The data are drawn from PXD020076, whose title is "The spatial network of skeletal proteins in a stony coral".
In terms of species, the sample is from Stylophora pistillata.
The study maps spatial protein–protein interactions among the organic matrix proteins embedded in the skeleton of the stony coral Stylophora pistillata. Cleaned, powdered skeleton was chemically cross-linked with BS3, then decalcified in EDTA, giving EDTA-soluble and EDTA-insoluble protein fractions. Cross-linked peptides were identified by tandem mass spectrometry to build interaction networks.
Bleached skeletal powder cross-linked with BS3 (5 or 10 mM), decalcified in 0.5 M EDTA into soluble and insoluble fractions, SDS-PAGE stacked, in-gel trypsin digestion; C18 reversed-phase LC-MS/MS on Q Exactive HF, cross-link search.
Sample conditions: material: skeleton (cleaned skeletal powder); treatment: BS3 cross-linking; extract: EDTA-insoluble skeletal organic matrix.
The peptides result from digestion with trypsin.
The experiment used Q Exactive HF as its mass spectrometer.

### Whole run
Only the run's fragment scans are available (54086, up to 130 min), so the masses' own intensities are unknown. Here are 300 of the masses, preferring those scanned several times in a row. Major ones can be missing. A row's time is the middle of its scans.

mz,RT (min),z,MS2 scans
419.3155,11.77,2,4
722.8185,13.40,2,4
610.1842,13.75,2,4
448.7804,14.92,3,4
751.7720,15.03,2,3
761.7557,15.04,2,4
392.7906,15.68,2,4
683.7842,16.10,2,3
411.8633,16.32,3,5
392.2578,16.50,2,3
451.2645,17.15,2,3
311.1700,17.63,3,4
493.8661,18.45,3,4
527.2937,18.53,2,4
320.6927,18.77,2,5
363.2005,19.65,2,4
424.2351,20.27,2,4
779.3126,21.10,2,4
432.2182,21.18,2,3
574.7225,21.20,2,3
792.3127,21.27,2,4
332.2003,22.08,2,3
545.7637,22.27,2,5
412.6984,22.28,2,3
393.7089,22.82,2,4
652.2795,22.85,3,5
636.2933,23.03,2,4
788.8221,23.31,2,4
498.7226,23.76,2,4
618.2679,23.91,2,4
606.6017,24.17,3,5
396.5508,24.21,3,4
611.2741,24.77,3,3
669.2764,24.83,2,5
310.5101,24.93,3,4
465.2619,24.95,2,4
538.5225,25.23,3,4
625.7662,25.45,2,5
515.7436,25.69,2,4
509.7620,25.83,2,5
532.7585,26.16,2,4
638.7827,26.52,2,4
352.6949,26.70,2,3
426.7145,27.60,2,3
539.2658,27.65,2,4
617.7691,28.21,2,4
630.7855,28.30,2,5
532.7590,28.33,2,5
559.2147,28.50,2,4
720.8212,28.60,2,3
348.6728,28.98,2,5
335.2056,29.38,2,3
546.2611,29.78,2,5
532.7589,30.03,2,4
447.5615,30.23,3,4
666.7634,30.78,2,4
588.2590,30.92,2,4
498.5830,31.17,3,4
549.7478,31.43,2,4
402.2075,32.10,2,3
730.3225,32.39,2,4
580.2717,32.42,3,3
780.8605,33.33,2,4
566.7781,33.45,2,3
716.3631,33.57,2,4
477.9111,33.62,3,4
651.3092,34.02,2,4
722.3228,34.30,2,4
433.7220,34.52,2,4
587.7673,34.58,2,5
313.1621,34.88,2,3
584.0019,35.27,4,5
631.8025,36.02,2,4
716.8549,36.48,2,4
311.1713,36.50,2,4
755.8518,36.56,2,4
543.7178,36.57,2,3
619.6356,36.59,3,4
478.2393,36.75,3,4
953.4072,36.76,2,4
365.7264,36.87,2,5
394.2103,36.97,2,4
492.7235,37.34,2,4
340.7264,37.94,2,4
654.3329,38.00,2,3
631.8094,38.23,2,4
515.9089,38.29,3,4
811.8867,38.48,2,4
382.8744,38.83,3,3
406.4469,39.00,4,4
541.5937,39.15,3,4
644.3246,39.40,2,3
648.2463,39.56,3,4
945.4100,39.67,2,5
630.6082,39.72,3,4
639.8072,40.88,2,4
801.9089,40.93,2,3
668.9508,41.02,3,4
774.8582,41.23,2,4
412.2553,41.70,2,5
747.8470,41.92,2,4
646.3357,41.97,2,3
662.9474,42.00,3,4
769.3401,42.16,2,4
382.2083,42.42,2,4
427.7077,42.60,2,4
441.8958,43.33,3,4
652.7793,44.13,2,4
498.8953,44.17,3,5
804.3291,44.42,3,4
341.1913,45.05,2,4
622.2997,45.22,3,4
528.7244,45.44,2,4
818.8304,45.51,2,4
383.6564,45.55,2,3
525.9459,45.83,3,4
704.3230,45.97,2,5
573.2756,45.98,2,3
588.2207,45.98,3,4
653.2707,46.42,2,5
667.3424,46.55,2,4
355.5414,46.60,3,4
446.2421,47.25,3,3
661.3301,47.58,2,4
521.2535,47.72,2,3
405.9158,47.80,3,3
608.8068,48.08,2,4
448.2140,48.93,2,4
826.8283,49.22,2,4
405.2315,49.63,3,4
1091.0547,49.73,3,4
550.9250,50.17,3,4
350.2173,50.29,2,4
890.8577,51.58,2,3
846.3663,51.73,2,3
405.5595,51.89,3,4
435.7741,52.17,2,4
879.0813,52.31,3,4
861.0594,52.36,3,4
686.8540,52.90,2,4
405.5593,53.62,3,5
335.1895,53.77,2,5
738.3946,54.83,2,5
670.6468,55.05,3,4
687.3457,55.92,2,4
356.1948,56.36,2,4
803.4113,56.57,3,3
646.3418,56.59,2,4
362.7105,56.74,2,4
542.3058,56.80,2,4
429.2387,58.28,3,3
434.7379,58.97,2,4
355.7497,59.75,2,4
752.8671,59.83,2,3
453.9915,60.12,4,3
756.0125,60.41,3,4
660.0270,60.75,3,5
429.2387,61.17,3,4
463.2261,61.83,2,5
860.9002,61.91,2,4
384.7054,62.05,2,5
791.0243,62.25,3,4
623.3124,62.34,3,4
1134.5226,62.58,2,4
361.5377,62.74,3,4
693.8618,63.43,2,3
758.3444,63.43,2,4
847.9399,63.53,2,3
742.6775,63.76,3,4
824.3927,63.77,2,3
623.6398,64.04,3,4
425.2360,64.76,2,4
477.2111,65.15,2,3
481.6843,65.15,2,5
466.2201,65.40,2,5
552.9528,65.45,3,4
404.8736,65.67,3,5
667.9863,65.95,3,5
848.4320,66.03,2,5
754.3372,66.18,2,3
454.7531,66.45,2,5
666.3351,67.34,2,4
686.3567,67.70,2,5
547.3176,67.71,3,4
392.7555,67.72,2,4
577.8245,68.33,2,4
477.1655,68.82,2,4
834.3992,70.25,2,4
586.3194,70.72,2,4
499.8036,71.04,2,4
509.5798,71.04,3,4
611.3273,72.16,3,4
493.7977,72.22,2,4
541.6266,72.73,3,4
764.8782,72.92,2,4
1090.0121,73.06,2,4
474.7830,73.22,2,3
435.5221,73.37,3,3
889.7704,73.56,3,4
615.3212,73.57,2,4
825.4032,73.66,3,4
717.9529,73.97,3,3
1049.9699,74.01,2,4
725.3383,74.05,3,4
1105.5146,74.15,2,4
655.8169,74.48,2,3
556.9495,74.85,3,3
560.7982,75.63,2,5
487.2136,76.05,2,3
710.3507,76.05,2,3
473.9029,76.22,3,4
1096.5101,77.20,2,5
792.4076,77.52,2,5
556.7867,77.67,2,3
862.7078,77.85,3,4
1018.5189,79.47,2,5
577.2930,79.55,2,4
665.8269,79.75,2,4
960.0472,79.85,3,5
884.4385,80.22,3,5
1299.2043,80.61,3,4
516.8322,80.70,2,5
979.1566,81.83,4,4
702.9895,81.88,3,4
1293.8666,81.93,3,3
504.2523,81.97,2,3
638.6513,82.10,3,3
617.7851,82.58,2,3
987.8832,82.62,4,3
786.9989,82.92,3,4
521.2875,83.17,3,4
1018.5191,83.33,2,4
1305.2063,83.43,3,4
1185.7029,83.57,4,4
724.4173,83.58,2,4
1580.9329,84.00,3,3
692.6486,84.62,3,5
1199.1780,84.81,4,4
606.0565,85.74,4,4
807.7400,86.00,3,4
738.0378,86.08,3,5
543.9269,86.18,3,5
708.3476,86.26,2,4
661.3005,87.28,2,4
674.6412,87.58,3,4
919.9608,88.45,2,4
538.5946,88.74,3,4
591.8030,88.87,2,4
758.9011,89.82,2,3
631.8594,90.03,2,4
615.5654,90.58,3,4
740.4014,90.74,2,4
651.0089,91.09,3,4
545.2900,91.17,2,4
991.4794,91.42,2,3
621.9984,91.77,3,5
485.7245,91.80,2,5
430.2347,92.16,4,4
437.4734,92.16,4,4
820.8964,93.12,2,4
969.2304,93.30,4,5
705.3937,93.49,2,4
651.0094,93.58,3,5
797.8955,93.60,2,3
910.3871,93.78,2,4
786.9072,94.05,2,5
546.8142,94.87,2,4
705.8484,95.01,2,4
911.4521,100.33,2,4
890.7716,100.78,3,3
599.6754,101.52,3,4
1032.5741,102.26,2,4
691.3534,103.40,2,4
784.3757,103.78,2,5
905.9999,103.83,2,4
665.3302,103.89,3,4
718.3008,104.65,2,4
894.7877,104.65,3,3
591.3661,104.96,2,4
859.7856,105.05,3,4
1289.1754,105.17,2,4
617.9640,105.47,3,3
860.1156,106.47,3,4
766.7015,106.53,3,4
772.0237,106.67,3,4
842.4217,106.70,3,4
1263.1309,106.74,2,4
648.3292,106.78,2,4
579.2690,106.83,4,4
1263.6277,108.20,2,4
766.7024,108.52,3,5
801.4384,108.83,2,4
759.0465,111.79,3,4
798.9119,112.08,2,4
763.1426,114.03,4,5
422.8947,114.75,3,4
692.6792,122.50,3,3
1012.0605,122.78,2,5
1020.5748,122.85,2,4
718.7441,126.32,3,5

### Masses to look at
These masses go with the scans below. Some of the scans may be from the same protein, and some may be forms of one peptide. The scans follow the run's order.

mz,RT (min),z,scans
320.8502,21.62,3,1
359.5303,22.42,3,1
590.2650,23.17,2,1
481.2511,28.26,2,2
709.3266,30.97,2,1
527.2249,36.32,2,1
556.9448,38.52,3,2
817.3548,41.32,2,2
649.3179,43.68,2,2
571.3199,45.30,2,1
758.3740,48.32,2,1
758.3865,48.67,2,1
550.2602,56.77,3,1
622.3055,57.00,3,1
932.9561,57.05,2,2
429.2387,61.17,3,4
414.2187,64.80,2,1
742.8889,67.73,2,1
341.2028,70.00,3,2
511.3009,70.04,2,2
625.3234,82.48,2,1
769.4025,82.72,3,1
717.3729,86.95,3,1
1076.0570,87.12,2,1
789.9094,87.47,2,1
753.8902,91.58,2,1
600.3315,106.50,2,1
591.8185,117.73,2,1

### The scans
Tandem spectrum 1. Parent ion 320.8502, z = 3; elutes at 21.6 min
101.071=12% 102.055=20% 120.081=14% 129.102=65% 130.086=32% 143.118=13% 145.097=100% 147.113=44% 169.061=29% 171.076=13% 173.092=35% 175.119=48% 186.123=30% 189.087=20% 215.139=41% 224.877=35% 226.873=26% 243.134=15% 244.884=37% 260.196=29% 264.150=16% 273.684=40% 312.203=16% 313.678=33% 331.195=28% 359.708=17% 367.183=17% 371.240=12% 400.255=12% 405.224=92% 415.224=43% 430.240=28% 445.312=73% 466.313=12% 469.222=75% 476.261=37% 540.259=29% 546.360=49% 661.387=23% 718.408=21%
Call: IEGN(+0.98)TGKIK, high
What each peak is:
102.06  imm(E)
129.10  y1-H2O
130.09  y1-NH3
147.11  y1
215.14  a2
243.13  b2
260.20  y2
273.68  y5^2+
331.20  y6^2+
359.71  y7^2+
400.26  internal TGKI
415.22  y8-H2O^2+
445.31  y4
546.36  y5
661.39  y6
718.41  y7

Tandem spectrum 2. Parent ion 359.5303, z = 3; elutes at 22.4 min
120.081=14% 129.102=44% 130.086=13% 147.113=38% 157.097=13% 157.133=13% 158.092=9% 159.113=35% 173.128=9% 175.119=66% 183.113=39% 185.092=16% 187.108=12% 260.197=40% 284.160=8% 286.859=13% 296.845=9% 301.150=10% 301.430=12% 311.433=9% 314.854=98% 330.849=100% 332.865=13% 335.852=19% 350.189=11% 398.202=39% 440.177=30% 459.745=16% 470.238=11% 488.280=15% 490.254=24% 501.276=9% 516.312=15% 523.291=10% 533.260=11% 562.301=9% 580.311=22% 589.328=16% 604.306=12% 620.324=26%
Call: PSVNVGTM(+15.99)KK, high
What each peak is:
129.10  y1-H2O
130.09  y1-NH3
147.11  y1
157.10  a2
185.09  b2
284.16  b3
398.20  b4
516.31  y5-CH4SO
523.29  y4
562.30  y5-H2O
580.31  y5

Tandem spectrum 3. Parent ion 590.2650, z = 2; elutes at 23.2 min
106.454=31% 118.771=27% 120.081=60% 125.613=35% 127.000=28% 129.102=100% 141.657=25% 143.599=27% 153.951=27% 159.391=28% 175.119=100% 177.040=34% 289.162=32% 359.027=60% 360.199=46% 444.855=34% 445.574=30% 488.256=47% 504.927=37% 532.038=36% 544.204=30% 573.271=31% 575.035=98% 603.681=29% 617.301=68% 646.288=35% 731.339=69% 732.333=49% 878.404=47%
Call: ADNFNEQANR as its M+1 isotope, high
What each peak is:
120.08  imm(F)
175.12  y1
289.16  y2
360.20  y3
488.26  y4
617.30  y5
731.34  y6
878.40  y7

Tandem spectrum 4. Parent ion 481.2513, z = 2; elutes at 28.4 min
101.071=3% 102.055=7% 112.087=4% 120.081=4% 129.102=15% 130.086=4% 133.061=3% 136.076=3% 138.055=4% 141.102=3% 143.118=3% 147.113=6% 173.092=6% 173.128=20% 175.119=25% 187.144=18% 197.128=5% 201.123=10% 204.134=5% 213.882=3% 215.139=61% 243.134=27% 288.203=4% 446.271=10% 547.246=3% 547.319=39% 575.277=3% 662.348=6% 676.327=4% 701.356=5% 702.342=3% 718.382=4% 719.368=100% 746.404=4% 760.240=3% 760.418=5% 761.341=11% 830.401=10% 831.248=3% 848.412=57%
Call: IEGN(+0.98)TGTIR, high
What each peak is:
102.06  imm(E)
112.09  imm(R-NH3)
175.12  y1
215.14  a2
243.13  b2
288.20  y2
446.27  y4
547.32  y5
662.35  y6
701.36  y7-H2O
702.34  y7-NH3
719.37  y7
830.40  y8-H2O
848.41  y8

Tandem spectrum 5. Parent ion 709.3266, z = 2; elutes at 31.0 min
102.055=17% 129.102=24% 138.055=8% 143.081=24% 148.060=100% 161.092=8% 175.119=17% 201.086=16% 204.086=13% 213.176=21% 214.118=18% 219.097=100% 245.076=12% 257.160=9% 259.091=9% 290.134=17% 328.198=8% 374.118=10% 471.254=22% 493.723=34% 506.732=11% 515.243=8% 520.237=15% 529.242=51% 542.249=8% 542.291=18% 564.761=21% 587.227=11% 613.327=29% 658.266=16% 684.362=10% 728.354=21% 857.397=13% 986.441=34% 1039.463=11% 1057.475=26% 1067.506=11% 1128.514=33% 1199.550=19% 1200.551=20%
Call: no reliable match

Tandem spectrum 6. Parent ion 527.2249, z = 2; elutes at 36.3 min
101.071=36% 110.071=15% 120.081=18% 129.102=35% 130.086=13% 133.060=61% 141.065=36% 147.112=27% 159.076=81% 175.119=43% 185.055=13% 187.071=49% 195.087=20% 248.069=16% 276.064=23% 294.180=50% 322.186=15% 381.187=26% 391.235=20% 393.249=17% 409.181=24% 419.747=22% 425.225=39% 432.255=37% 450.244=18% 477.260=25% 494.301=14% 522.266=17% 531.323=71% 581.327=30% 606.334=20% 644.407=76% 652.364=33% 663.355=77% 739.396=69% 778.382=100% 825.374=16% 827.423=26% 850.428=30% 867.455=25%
Call: unidentified
Part of the spectrum fits: VDGHLVAVSR/2 at m/z 526.80, with y1 175.12, b4 409.18, y4 432.26, b5 522.27, y5 531.32, y6 644.41

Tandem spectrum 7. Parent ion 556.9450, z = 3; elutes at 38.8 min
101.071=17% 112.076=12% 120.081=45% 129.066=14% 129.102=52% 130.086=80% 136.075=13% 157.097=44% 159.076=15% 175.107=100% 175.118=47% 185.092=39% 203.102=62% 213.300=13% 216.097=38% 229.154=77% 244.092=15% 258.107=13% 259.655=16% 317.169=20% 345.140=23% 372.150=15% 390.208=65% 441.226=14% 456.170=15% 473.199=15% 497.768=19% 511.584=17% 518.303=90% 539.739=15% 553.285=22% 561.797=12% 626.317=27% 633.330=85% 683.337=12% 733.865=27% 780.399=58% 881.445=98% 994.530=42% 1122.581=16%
Call: TTTNEQITFN(+0.98)KGSAR, high
What each peak is:
101.07  imm(Q)
120.08  imm(F)
159.08  internal SA
175.11  a2
175.12  y1
185.09  b2-H2O
203.10  b2
216.10  internal TN
244.09  internal NE
258.11  internal EQ
259.66  y5^2+
317.17  y6^2+
345.14  internal TNE
372.15  internal NEQ
390.21  y4
441.23  y8^2+
473.20  internal TNEQ
497.77  y9^2+
518.30  y5
553.29  y10-NH3^2+
561.80  y10^2+
626.32  y11^2+
633.33  y6
683.34  y12^2+
733.87  y13^2+
780.40  y7
881.45  y8
994.53  y9
1122.58  y10

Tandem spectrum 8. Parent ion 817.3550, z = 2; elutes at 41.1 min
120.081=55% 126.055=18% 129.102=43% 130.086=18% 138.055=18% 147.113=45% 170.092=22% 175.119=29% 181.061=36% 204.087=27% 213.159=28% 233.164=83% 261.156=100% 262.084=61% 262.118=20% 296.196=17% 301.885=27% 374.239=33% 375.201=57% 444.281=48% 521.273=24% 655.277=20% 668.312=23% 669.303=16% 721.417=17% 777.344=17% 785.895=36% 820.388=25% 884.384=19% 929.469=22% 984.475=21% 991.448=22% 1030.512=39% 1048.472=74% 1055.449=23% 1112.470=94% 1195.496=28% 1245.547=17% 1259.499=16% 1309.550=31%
Call: IFNM(+15.99)GGNSEM(+31.99)MLNK, low; IFNM(+15.99)GGNSEMM(+31.99)LNK, low
What each peak is, taking the likeliest candidate:
120.08  imm(F)
129.10  y1-H2O
130.09  y1-NH3
147.11  y1
233.16  a2
261.16  b2
262.08  internal NM(+15.99)
262.12  internal FN
374.24  y3
375.20  b3
668.31  y5
884.38  y7
1055.45  y9
1112.47  y10
1259.50  y11
1309.55  y12-CH4SO

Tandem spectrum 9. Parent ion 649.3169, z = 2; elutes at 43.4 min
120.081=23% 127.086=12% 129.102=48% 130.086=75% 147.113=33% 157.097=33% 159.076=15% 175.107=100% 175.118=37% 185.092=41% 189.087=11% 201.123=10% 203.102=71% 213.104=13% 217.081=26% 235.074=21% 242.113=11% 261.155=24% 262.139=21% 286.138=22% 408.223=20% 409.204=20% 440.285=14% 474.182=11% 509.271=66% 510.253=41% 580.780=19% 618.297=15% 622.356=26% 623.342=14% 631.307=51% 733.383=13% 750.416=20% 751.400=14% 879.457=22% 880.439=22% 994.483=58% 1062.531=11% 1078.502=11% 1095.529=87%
Call: TTTN(+0.98)EQITFNK, low; TTTNEQ(+0.98)ITFNK, very low; TTTNEQITFN(+0.98)K, very low
What each peak is, taking the likeliest candidate:
120.08  imm(F)
129.10  y1-H2O
130.09  y1-NH3
147.11  y1
175.11  a2
185.09  b2-H2O
189.09  internal TN(+0.98)-CO
203.10  b2
217.08  internal TN(+0.98)
261.16  y2
286.14  b3-H2O
408.22  y3
474.18  internal TN(+0.98)EQ
509.27  y4
622.36  y5
733.38  y6-NH3
750.42  y6
879.46  y7
994.48  y8
1078.50  y9-NH3
1095.53  y9

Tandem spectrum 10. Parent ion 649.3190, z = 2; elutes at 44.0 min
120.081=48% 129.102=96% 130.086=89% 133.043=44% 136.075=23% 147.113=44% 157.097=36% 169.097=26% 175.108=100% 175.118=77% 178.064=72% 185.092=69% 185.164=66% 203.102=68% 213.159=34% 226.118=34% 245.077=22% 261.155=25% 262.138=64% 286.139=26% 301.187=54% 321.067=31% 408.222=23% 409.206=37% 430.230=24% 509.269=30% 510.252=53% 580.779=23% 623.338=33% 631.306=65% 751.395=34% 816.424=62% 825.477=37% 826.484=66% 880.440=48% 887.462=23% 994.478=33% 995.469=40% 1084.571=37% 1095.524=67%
Compared with scan 7, the neutral mass is about 371.19 Da lighter. The peaks in common include that scan's b2. Moved by the same mass: that scan's y5 to 147.11 (y1 here), y6 to 262.14 (y2 here), y7 to 409.21 (y3 here), y8 to 510.25 (y4 here), y9 to 623.34 (y5 here).
Call: TTTNEQITFN(+0.98)K, fairly high
What each peak is:
120.08  imm(F)
129.10  y1-H2O
130.09  y1-NH3
147.11  y1
175.11  a2
185.09  b2-H2O
203.10  b2
262.14  y2
286.14  b3-H2O
409.21  y3
510.25  y4
623.34  y5
751.40  y6
880.44  y7
994.48  y8
1095.52  y9

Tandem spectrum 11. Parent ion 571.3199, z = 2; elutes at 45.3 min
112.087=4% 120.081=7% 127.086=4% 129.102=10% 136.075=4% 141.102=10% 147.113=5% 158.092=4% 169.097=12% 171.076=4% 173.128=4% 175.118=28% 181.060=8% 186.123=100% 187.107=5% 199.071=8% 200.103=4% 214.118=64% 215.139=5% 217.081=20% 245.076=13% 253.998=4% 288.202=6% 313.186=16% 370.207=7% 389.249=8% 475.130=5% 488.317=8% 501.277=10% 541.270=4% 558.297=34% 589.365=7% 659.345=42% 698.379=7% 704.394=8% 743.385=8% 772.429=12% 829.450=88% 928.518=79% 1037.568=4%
Call: NVVGLTGPTQR, high
What each peak is:
112.09  imm(R-NH3)
158.09  y1-NH3
175.12  y1
186.12  a2
214.12  b2
215.14  internal LT
313.19  b3
370.21  b4
501.28  y4
541.27  y5-NH3
558.30  y5
659.35  y6
772.43  y7
829.45  y8
928.52  y9

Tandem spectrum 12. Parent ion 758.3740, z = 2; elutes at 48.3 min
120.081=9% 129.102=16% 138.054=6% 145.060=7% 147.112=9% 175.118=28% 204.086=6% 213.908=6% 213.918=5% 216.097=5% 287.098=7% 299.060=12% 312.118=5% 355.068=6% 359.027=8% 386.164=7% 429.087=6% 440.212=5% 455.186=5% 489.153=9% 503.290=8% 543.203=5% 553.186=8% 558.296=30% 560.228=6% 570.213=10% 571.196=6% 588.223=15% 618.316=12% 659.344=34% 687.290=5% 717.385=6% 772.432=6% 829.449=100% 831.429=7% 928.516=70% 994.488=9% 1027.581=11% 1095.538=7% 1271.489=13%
Against scan 11, this peptide measures about 374.11 Da heavier. Recurring here: scan 11's y1, y5, y6, y7, y8 and y9. Shifted by that mass: that scan's b2 to 588.22 (b6 here), b3 to 687.29 (b7 here).
Call: DSN(+0.98)GNVVGLTGPTQR, fairly high
What each peak is:
175.12  y1
287.10  internal N(+0.98)GN
386.16  internal N(+0.98)GNV
489.15  b5
558.30  y5
560.23  a6
570.21  b6-H2O
571.20  b6-NH3
588.22  b6
659.34  y6
687.29  b7
772.43  y7
829.45  y8
928.52  y9
1027.58  y10

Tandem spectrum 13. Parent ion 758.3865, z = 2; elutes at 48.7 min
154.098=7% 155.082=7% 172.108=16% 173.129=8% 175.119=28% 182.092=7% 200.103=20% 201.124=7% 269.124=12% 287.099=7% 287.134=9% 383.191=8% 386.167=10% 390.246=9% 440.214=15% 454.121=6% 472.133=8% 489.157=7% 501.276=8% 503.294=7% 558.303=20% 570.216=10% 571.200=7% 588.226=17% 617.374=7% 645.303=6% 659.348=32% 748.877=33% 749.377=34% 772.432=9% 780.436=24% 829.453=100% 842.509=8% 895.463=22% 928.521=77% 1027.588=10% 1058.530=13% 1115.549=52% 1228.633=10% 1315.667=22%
Same precursor as scan 12 and at about the same time. Shared peaks include scan 12's b6, y1, y5, y6, y7, y8, y9 and y10.
Call: DSN(+0.98)GNVVGLTGPTQR, fairly high
What each peak is:
155.08  internal GP
175.12  y1
287.10  internal N(+0.98)GN
386.17  internal N(+0.98)GNV
472.13  b5-NH3
489.16  b5
501.28  y4
558.30  y5
570.22  b6-H2O
571.20  b6-NH3
588.23  b6
659.35  y6
772.43  y7
829.45  y8
928.52  y9
1027.59  y10

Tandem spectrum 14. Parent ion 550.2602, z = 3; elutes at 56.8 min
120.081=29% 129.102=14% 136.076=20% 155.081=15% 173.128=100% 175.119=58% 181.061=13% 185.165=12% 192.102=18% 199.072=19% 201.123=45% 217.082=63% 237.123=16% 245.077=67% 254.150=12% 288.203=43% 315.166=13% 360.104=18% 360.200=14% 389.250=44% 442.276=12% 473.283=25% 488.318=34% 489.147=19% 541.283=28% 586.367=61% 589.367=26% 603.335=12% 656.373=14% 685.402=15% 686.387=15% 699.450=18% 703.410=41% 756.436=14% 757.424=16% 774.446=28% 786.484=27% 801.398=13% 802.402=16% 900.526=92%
Call: DEDEVDTAANTVTIR, high
What each peak is:
173.13  internal TV-CO
175.12  y1
201.12  internal TV
217.08  a2
245.08  b2
288.20  y2
315.17  internal NTV
360.10  b3
389.25  y3
488.32  y4
489.15  b4
589.37  y5
685.40  y6-H2O
686.39  y6-NH3
703.41  y6
756.44  y7-H2O
757.42  y7-NH3
774.45  y7

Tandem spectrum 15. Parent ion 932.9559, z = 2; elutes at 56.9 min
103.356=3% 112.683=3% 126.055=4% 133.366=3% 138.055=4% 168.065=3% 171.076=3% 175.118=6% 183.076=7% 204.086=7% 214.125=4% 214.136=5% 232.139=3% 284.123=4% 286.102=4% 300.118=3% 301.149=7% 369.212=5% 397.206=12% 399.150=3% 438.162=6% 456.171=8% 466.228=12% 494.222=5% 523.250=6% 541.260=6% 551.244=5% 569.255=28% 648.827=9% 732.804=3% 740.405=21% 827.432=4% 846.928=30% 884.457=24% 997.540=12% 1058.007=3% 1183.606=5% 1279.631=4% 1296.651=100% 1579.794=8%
Call: DGP(+15.99)P(+15.99)GLP(+15.99)GEIGSP(+15.99)GPQGIR, medium
What each peak is:
171.08  internal GP(+15.99)
175.12  y1
284.12  internal GP(+15.99)P(+15.99)
286.10  b3
300.12  internal P(+15.99)GE
397.21  internal P(+15.99)P(+15.99)GL
399.15  b4
438.16  b5-H2O
456.17  b5
541.26  a6
551.24  b6-H2O
569.26  b6
648.83  y13^2+
740.41  y7
827.43  y8
846.93  y17^2+
884.46  y9
997.54  y10
1183.61  y12
1279.63  y13-NH3
1296.65  y13
1579.79  y16

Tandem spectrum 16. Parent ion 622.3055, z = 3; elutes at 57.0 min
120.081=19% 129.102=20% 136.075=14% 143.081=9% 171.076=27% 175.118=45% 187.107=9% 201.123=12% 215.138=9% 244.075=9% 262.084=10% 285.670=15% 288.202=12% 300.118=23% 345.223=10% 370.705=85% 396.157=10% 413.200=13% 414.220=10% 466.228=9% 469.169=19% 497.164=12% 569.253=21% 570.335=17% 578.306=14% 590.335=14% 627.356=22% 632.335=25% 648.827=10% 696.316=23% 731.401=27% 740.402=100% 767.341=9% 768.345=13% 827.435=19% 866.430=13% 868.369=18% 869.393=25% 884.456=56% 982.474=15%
Call: DGP(+15.99)P(+15.99)GLP(+15.99)GEIGSP(+15.99)GPQGIR, medium
What each peak is:
143.08  internal GP(+15.99)-CO
171.08  internal GP(+15.99)
175.12  y1
285.67  y5^2+
288.20  y2
300.12  internal P(+15.99)GE
345.22  y3
370.71  y7^2+
413.20  internal LP(+15.99)GE
414.22  y8^2+
569.25  b6
570.34  y5
627.36  y6
648.83  y13^2+
740.40  y7
827.44  y8
866.43  y18-H2O^2+
868.37  b9
884.46  y9

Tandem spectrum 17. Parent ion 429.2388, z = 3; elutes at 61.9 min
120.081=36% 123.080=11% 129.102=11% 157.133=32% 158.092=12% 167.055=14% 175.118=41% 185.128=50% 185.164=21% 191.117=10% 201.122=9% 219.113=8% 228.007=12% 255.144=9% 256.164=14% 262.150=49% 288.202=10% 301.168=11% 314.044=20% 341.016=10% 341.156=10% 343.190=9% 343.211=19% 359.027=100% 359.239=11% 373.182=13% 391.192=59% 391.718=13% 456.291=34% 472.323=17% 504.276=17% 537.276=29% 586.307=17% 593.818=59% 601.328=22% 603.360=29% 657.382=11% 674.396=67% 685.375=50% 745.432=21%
Call: TIEEIVPEAR(+0.98)K, very low
What each peak is:
129.10  y1-H2O
301.17  y5^2+
504.28  y4
586.31  b5
601.33  y5
657.38  a6
685.38  b6

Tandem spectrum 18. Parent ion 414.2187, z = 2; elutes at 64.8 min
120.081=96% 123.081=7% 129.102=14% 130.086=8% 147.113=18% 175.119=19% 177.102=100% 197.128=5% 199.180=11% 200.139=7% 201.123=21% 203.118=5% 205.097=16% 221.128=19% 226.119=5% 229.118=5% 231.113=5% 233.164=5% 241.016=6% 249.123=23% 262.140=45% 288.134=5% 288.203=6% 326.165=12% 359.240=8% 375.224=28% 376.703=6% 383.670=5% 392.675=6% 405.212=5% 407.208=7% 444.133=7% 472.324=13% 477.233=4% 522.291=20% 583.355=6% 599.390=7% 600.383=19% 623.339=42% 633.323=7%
Call: GFTFIDK, fairly high
What each peak is:
120.08  imm(F)
129.10  y1-H2O
130.09  y1-NH3
147.11  y1
177.10  a2
201.12  internal ID-CO
205.10  b2
221.13  internal FT-CO
229.12  internal ID
231.11  internal FT-H2O
249.12  internal FT
262.14  y2
288.13  b3-H2O
375.22  y3
376.70  y6-H2O^2+
405.21  precursor-H2O^2+
477.23  internal TFID
522.29  y4
623.34  y5

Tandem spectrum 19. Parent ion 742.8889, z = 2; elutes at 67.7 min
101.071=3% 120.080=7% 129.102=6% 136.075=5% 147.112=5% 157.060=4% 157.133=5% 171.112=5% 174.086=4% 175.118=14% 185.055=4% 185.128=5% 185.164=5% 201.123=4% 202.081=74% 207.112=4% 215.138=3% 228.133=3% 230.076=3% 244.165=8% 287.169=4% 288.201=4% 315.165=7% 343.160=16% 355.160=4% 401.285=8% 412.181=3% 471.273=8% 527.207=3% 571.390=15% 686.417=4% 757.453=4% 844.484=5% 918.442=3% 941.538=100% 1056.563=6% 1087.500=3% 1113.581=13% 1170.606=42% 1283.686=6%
Call: SNIGGDPSADAVILR, high
What each peak is:
171.11  internal IG
174.09  a2
175.12  y1
185.06  b2-NH3
202.08  b2
228.13  internal NI
230.08  internal GGD
287.17  a3
288.20  y2
315.17  b3
343.16  internal IGGD
355.16  b4-NH3
401.29  y3
412.18  b5-NH3
471.27  y9^2+
527.21  b6-NH3
571.39  y5
686.42  y6
757.45  y7
844.48  y8
941.54  y9
1056.56  y10
1113.58  y11
1170.61  y12
1283.69  y13

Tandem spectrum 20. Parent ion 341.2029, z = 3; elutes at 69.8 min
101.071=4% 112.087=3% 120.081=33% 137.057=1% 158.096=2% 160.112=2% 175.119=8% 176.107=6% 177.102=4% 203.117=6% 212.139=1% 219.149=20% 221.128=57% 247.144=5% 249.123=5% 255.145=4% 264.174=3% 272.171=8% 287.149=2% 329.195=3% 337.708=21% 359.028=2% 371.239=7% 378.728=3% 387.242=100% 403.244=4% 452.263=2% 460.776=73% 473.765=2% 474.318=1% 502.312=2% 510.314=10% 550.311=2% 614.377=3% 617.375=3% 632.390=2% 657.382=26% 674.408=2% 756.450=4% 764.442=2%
Call: TFVFRVPR, high
What each peak is:
112.09  imm(R-NH3)
120.08  imm(F)
175.12  y1
219.15  internal FV-CO
221.13  a2
247.14  internal FV
249.12  b2
255.15  y2-NH3
264.17  y4^2+
272.17  y2
329.20  y5-NH3^2+
337.71  y5^2+
371.24  y3
378.73  y6-NH3^2+
387.24  y6^2+
403.24  internal VFR
452.26  y7-NH3^2+
460.78  y7^2+
502.31  internal VFRV
510.31  y4-NH3
550.31  internal FVFR
657.38  y5-NH3
674.41  y5
756.45  y6-NH3

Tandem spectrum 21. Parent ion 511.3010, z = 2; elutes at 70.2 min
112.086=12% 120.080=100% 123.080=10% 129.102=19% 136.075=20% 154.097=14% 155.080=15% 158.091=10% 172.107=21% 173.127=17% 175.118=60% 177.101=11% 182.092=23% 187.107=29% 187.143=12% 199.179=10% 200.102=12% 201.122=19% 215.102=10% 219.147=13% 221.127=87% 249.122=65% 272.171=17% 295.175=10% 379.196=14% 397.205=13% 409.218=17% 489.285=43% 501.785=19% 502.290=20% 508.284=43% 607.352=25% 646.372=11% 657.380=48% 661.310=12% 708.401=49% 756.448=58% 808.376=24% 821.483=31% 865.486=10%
Same neutral mass as scan 20, at another charge and at about the same time. The peaks in common include scan 20's b2, y1 and y2.
Call: TFVFRVPR, fairly high
What each peak is:
112.09  imm(R-NH3)
120.08  imm(F)
158.09  y1-NH3
175.12  y1
221.13  a2
249.12  b2
272.17  y2
502.29  precursor-H2O^2+
657.38  y5-NH3
756.45  y6-NH3

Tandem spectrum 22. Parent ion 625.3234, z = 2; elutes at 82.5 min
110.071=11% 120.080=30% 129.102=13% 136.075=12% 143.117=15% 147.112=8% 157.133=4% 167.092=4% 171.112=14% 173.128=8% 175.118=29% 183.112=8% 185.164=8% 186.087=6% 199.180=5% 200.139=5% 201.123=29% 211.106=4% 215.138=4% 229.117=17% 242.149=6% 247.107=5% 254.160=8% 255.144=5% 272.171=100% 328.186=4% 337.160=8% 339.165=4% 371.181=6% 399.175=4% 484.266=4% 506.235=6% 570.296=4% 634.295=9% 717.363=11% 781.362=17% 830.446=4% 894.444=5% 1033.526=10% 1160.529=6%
Call: GLANLFQM(+15.99)SPR, high
What each peak is:
120.08  imm(F)
143.12  a2
171.11  b2
175.12  y1
186.09  internal AN
242.15  b3
254.16  y2-H2O
255.14  y2-NH3
272.17  y2
339.17  b4-NH3
506.24  y4
570.30  y5-CH4SO
634.30  y5
717.36  y6-CH4SO
781.36  y6
830.45  y7-CH4SO
894.44  y7

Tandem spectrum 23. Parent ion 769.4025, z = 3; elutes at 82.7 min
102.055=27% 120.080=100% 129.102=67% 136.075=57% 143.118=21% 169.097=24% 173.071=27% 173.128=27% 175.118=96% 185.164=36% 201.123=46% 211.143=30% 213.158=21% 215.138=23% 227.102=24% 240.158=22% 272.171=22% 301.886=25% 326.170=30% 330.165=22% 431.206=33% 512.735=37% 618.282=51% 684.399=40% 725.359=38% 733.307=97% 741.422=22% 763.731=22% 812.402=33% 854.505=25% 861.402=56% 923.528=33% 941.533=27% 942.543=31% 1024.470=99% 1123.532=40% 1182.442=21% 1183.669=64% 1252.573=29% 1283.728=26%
Call: RLVISN(+0.98)GLSLEVYKDEANER, fairly high
What each peak is:
102.06  imm(E)
136.08  imm(Y)
173.13  internal IS-CO
175.12  y1
185.16  internal LV-CO
201.12  internal IS
213.16  internal LV
330.17  internal SLE
431.21  y7^2+
512.74  y8^2+
618.28  y5
684.40  b6
733.31  y6
741.42  b7
763.73  precursor-NH3^3+
854.51  b8
861.40  y7
923.53  b9-H2O
941.53  b9
942.54  b9 isotope
1024.47  y8
1123.53  y9
1183.67  b11
1252.57  y10

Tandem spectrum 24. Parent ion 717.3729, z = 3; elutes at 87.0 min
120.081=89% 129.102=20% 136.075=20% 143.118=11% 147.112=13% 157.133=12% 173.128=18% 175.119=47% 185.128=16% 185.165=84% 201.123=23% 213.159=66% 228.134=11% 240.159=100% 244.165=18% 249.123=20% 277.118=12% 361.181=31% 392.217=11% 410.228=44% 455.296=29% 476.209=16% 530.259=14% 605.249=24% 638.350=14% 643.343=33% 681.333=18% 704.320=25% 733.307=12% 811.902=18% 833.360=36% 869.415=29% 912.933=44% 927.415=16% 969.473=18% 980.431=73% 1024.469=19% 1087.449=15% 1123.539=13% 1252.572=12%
Compared with scan 23, the neutral mass is about 156.09 Da lighter. Shared peaks include scan 23's y1, y6, y8, y9 and y10.
Call: LVISN(+0.98)GLSLEVYKDEANER, high
What each peak is:
136.08  imm(Y)
175.12  y1
185.17  a2
213.16  b2
733.31  y6
811.90  y14^2+
869.42  y15^2+
912.93  y16^2+
969.47  y17^2+
1024.47  y8
1123.54  y9
1252.57  y10

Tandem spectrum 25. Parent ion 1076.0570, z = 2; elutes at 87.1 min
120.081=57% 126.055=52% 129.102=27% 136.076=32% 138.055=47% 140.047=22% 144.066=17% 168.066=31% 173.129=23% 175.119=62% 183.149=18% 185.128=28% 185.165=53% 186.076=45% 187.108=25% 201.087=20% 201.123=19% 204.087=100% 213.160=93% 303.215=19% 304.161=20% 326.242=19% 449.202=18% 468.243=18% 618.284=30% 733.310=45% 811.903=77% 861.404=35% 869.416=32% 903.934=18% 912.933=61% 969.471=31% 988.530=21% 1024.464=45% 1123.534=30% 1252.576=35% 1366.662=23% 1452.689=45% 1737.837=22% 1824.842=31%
Call: LVISN(+0.98)GLSLEVYKDEANER as its M+1 isotope, fairly high
What each peak is:
136.08  imm(Y)
173.13  internal IS-CO
175.12  y1
185.17  a2
201.09  internal EA
201.12  internal IS
213.16  b2
304.16  y2
326.24  b3
618.28  y5
733.31  y6
811.90  y14^2+
861.40  y7
869.42  y15^2+
903.93  y16-H2O^2+
912.93  y16^2+
969.47  y17^2+
1024.46  y8
1123.53  y9
1252.58  y10
1452.69  y12
1737.84  y15
1824.84  y16

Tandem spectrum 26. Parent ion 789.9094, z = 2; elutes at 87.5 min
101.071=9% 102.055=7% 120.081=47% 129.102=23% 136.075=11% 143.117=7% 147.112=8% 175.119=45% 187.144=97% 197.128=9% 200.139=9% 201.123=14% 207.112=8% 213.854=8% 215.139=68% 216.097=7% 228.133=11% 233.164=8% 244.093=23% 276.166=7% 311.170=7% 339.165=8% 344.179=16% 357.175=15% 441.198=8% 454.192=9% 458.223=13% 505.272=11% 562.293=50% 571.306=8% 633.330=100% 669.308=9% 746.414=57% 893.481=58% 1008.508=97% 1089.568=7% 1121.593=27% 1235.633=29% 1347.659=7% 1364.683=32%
Call: TLENLDFIAGGTATR, high
What each peak is:
102.06  imm(E)
120.08  imm(F)
175.12  y1
187.14  a2
197.13  b2-H2O
200.14  internal NL-CO
215.14  b2
216.10  internal GGT
228.13  internal NL
244.09  internal EN
276.17  y2
339.17  internal LEN-H2O
344.18  b3
357.18  internal LEN
441.20  b4-NH3
458.22  b4
505.27  y5
562.29  y6
571.31  b5
633.33  y7
669.31  b6-NH3
746.41  y8
893.48  y9
1008.51  y10
1121.59  y11
1235.63  y12
1347.66  y13-NH3
1364.68  y13

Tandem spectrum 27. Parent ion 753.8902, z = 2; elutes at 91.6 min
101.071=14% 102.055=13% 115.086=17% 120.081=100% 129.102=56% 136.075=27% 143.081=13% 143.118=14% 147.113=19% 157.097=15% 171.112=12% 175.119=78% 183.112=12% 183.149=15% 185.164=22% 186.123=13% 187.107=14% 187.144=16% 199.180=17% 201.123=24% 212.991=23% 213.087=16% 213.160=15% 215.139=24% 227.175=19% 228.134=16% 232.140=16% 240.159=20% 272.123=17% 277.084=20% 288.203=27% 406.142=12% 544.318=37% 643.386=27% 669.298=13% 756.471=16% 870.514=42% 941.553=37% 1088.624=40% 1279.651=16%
Call: AAEM(+15.99)FANLVQQLR, high
What each peak is:
101.07  imm(Q)
102.06  imm(E)
115.09  a2
120.08  imm(F)
143.08  b2
175.12  y1
185.16  internal LV-CO
213.16  internal LV
228.13  internal NL
272.12  b3
277.08  internal EM(+15.99)
288.20  y2
544.32  y4
643.39  y5
756.47  y6
870.51  y7
941.55  y8
1088.62  y9

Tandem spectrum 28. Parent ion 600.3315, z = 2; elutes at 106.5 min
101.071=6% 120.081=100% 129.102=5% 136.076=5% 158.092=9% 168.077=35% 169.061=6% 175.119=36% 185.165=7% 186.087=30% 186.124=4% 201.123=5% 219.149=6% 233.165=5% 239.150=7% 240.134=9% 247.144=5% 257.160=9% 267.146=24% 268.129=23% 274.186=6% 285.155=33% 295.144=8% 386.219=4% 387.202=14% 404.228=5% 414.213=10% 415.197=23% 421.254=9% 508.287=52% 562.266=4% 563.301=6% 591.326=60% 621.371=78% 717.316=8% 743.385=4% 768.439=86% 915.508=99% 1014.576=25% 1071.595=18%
Call: QGVFFLSFVR, high
What each peak is:
101.07  a1
120.08  imm(F)
158.09  a2
168.08  b2-H2O
169.06  b2-NH3
175.12  y1
186.09  b2
201.12  internal LS
219.15  internal VF-CO
247.14  internal VF
257.16  a3
267.15  b3-H2O
268.13  b3-NH3
274.19  y2
285.16  b3
295.14  internal FF
404.23  y3-NH3
414.21  b4-H2O
415.20  b4-NH3
421.25  y3
508.29  y4
562.27  b5-NH3
591.33  precursor-H2O^2+
621.37  y5
768.44  y6
915.51  y7
1014.58  y8
1071.60  y9

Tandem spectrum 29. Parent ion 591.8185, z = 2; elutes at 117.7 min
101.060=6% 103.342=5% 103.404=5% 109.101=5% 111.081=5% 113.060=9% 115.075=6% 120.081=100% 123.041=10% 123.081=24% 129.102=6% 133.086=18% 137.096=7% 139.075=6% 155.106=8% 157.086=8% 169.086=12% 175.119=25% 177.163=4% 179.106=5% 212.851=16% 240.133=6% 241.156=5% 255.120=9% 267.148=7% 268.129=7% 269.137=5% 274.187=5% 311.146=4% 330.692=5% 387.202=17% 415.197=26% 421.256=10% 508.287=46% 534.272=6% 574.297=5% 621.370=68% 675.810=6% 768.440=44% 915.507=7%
Against scan 28, this peptide measures about 17.03 Da lighter. Recurring here: that scan's y1, y2, y3, y4, y5, y6 and y7. Moved by the same mass: that scan's b3 to 268.13.
Call: (-17.03)-QGVFFLSFVR, high
What each peak is:
120.08  imm(F)
175.12  y1
240.13  a3
268.13  b3
274.19  y2
387.20  a4
415.20  b4
421.26  y3
508.29  y4
621.37  y5
768.44  y6
915.51  y7

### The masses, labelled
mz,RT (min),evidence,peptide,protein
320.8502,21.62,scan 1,IEGN(+0.98)TGKIK,Uncharacterized protein (A0A2B4SPA7)
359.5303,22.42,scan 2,PSVNVGTM(+15.99)KK,Uncharacterized protein (A0A2B4SPA7)
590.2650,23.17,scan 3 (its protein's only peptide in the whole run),ADNFNEQANR as its M+1 isotope,Minpp1 (rests on one peptide)
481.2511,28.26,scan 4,IEGN(+0.98)TGTIR,Uncharacterized protein (A0A2B4SPA7)
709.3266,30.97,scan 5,unlabelled,-
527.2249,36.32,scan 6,unlabelled,-
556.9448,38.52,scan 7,TTTNEQITFN(+0.98)KGSAR,Uncharacterized protein (A0A2B4RJP6)
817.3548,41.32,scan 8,IFNM(+15.99)GGNSEM(+31.99)MLNK (site uncertain),Uncharacterized protein (A0A2B4SPA7)
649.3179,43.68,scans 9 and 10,TTTNEQITFN(+0.98)K,Uncharacterized protein (A0A2B4RJP6)
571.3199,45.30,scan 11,NVVGLTGPTQR,Uncharacterized protein (A0A2B4SPA7)
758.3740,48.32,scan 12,DSN(+0.98)GNVVGLTGPTQR,Uncharacterized protein (A0A2B4SPA7)
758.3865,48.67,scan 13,DSN(+0.98)GNVVGLTGPTQR,Uncharacterized protein (A0A2B4SPA7)
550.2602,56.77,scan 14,DEDEVDTAANTVTIR,Uncharacterized protein (A0A2B4SPA7)
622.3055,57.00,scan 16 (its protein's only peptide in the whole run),DGP(+15.99)P(+15.99)GLP(+15.99)GEIGSP(+15.99)GPQGIR (uncertain),"COL1A2, if the peptide is right (rests on one peptide)"
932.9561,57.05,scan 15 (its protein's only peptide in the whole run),DGP(+15.99)P(+15.99)GLP(+15.99)GEIGSP(+15.99)GPQGIR (uncertain),"COL1A2, if the peptide is right (rests on one peptide)"
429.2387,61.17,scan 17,TIEEIVPEAR(+0.98)K (only a guess),"Tmprss6, if the peptide is right"
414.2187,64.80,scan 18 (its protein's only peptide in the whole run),GFTFIDK,HMCN1 (rests on one peptide)
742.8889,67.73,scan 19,SNIGGDPSADAVILR,Tmprss6
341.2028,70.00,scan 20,TFVFRVPR,Uncharacterized protein (A0A2B4SPA7)
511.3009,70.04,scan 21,TFVFRVPR,Uncharacterized protein (A0A2B4SPA7)
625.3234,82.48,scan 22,GLANLFQM(+15.99)SPR,VTG1
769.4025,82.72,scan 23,RLVISN(+0.98)GLSLEVYKDEANER,Uncharacterized protein (A0A2B4RJP6)
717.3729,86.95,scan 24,LVISN(+0.98)GLSLEVYKDEANER,Uncharacterized protein (A0A2B4RJP6)
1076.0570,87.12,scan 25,LVISN(+0.98)GLSLEVYKDEANER as its M+1 isotope,Uncharacterized protein (A0A2B4RJP6)
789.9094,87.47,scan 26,TLENLDFIAGGTATR,Tmprss6
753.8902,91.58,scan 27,AAEM(+15.99)FANLVQQLR,VTG1
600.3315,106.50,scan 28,QGVFFLSFVR,Uncharacterized protein (A0A2B4RGG3)
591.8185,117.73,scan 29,(-17.03)-QGVFFLSFVR,Uncharacterized protein (A0A2B4RGG3)

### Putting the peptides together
- Scans 1, 2, 4, 8, 11, 12, 13, 14, 20 and 21: 8 peptides of Uncharacterized protein (AWC38_SpisGene4292, A0A2B4SPA7). These scans cover residues 29-43, 51-59, 287-295, 331-345, 492-505, 532-539 and 548-557 of its 587 residues.
- Scans 7, 9, 10, 23, 24 and 25: 4 peptides of Uncharacterized protein (AWC38_SpisGene19251, A0A2B4RJP6). These scans cover residues 45-59 and 190-209 of its 223 residues.
- Scans 19 and 26: 2 peptides of C3/C5 convertase (Tmprss6, A0A2B4S4C6). These scans cover residues 358-372 and 402-416 of its 751 residues. Scan 17 may belong here too.
- Scans 22 and 27: 2 peptides of Vitellogenin-1 (VTG1, A0A2B4RW44). These scans cover residues 138-148 and 347-359 of its 1427 residues.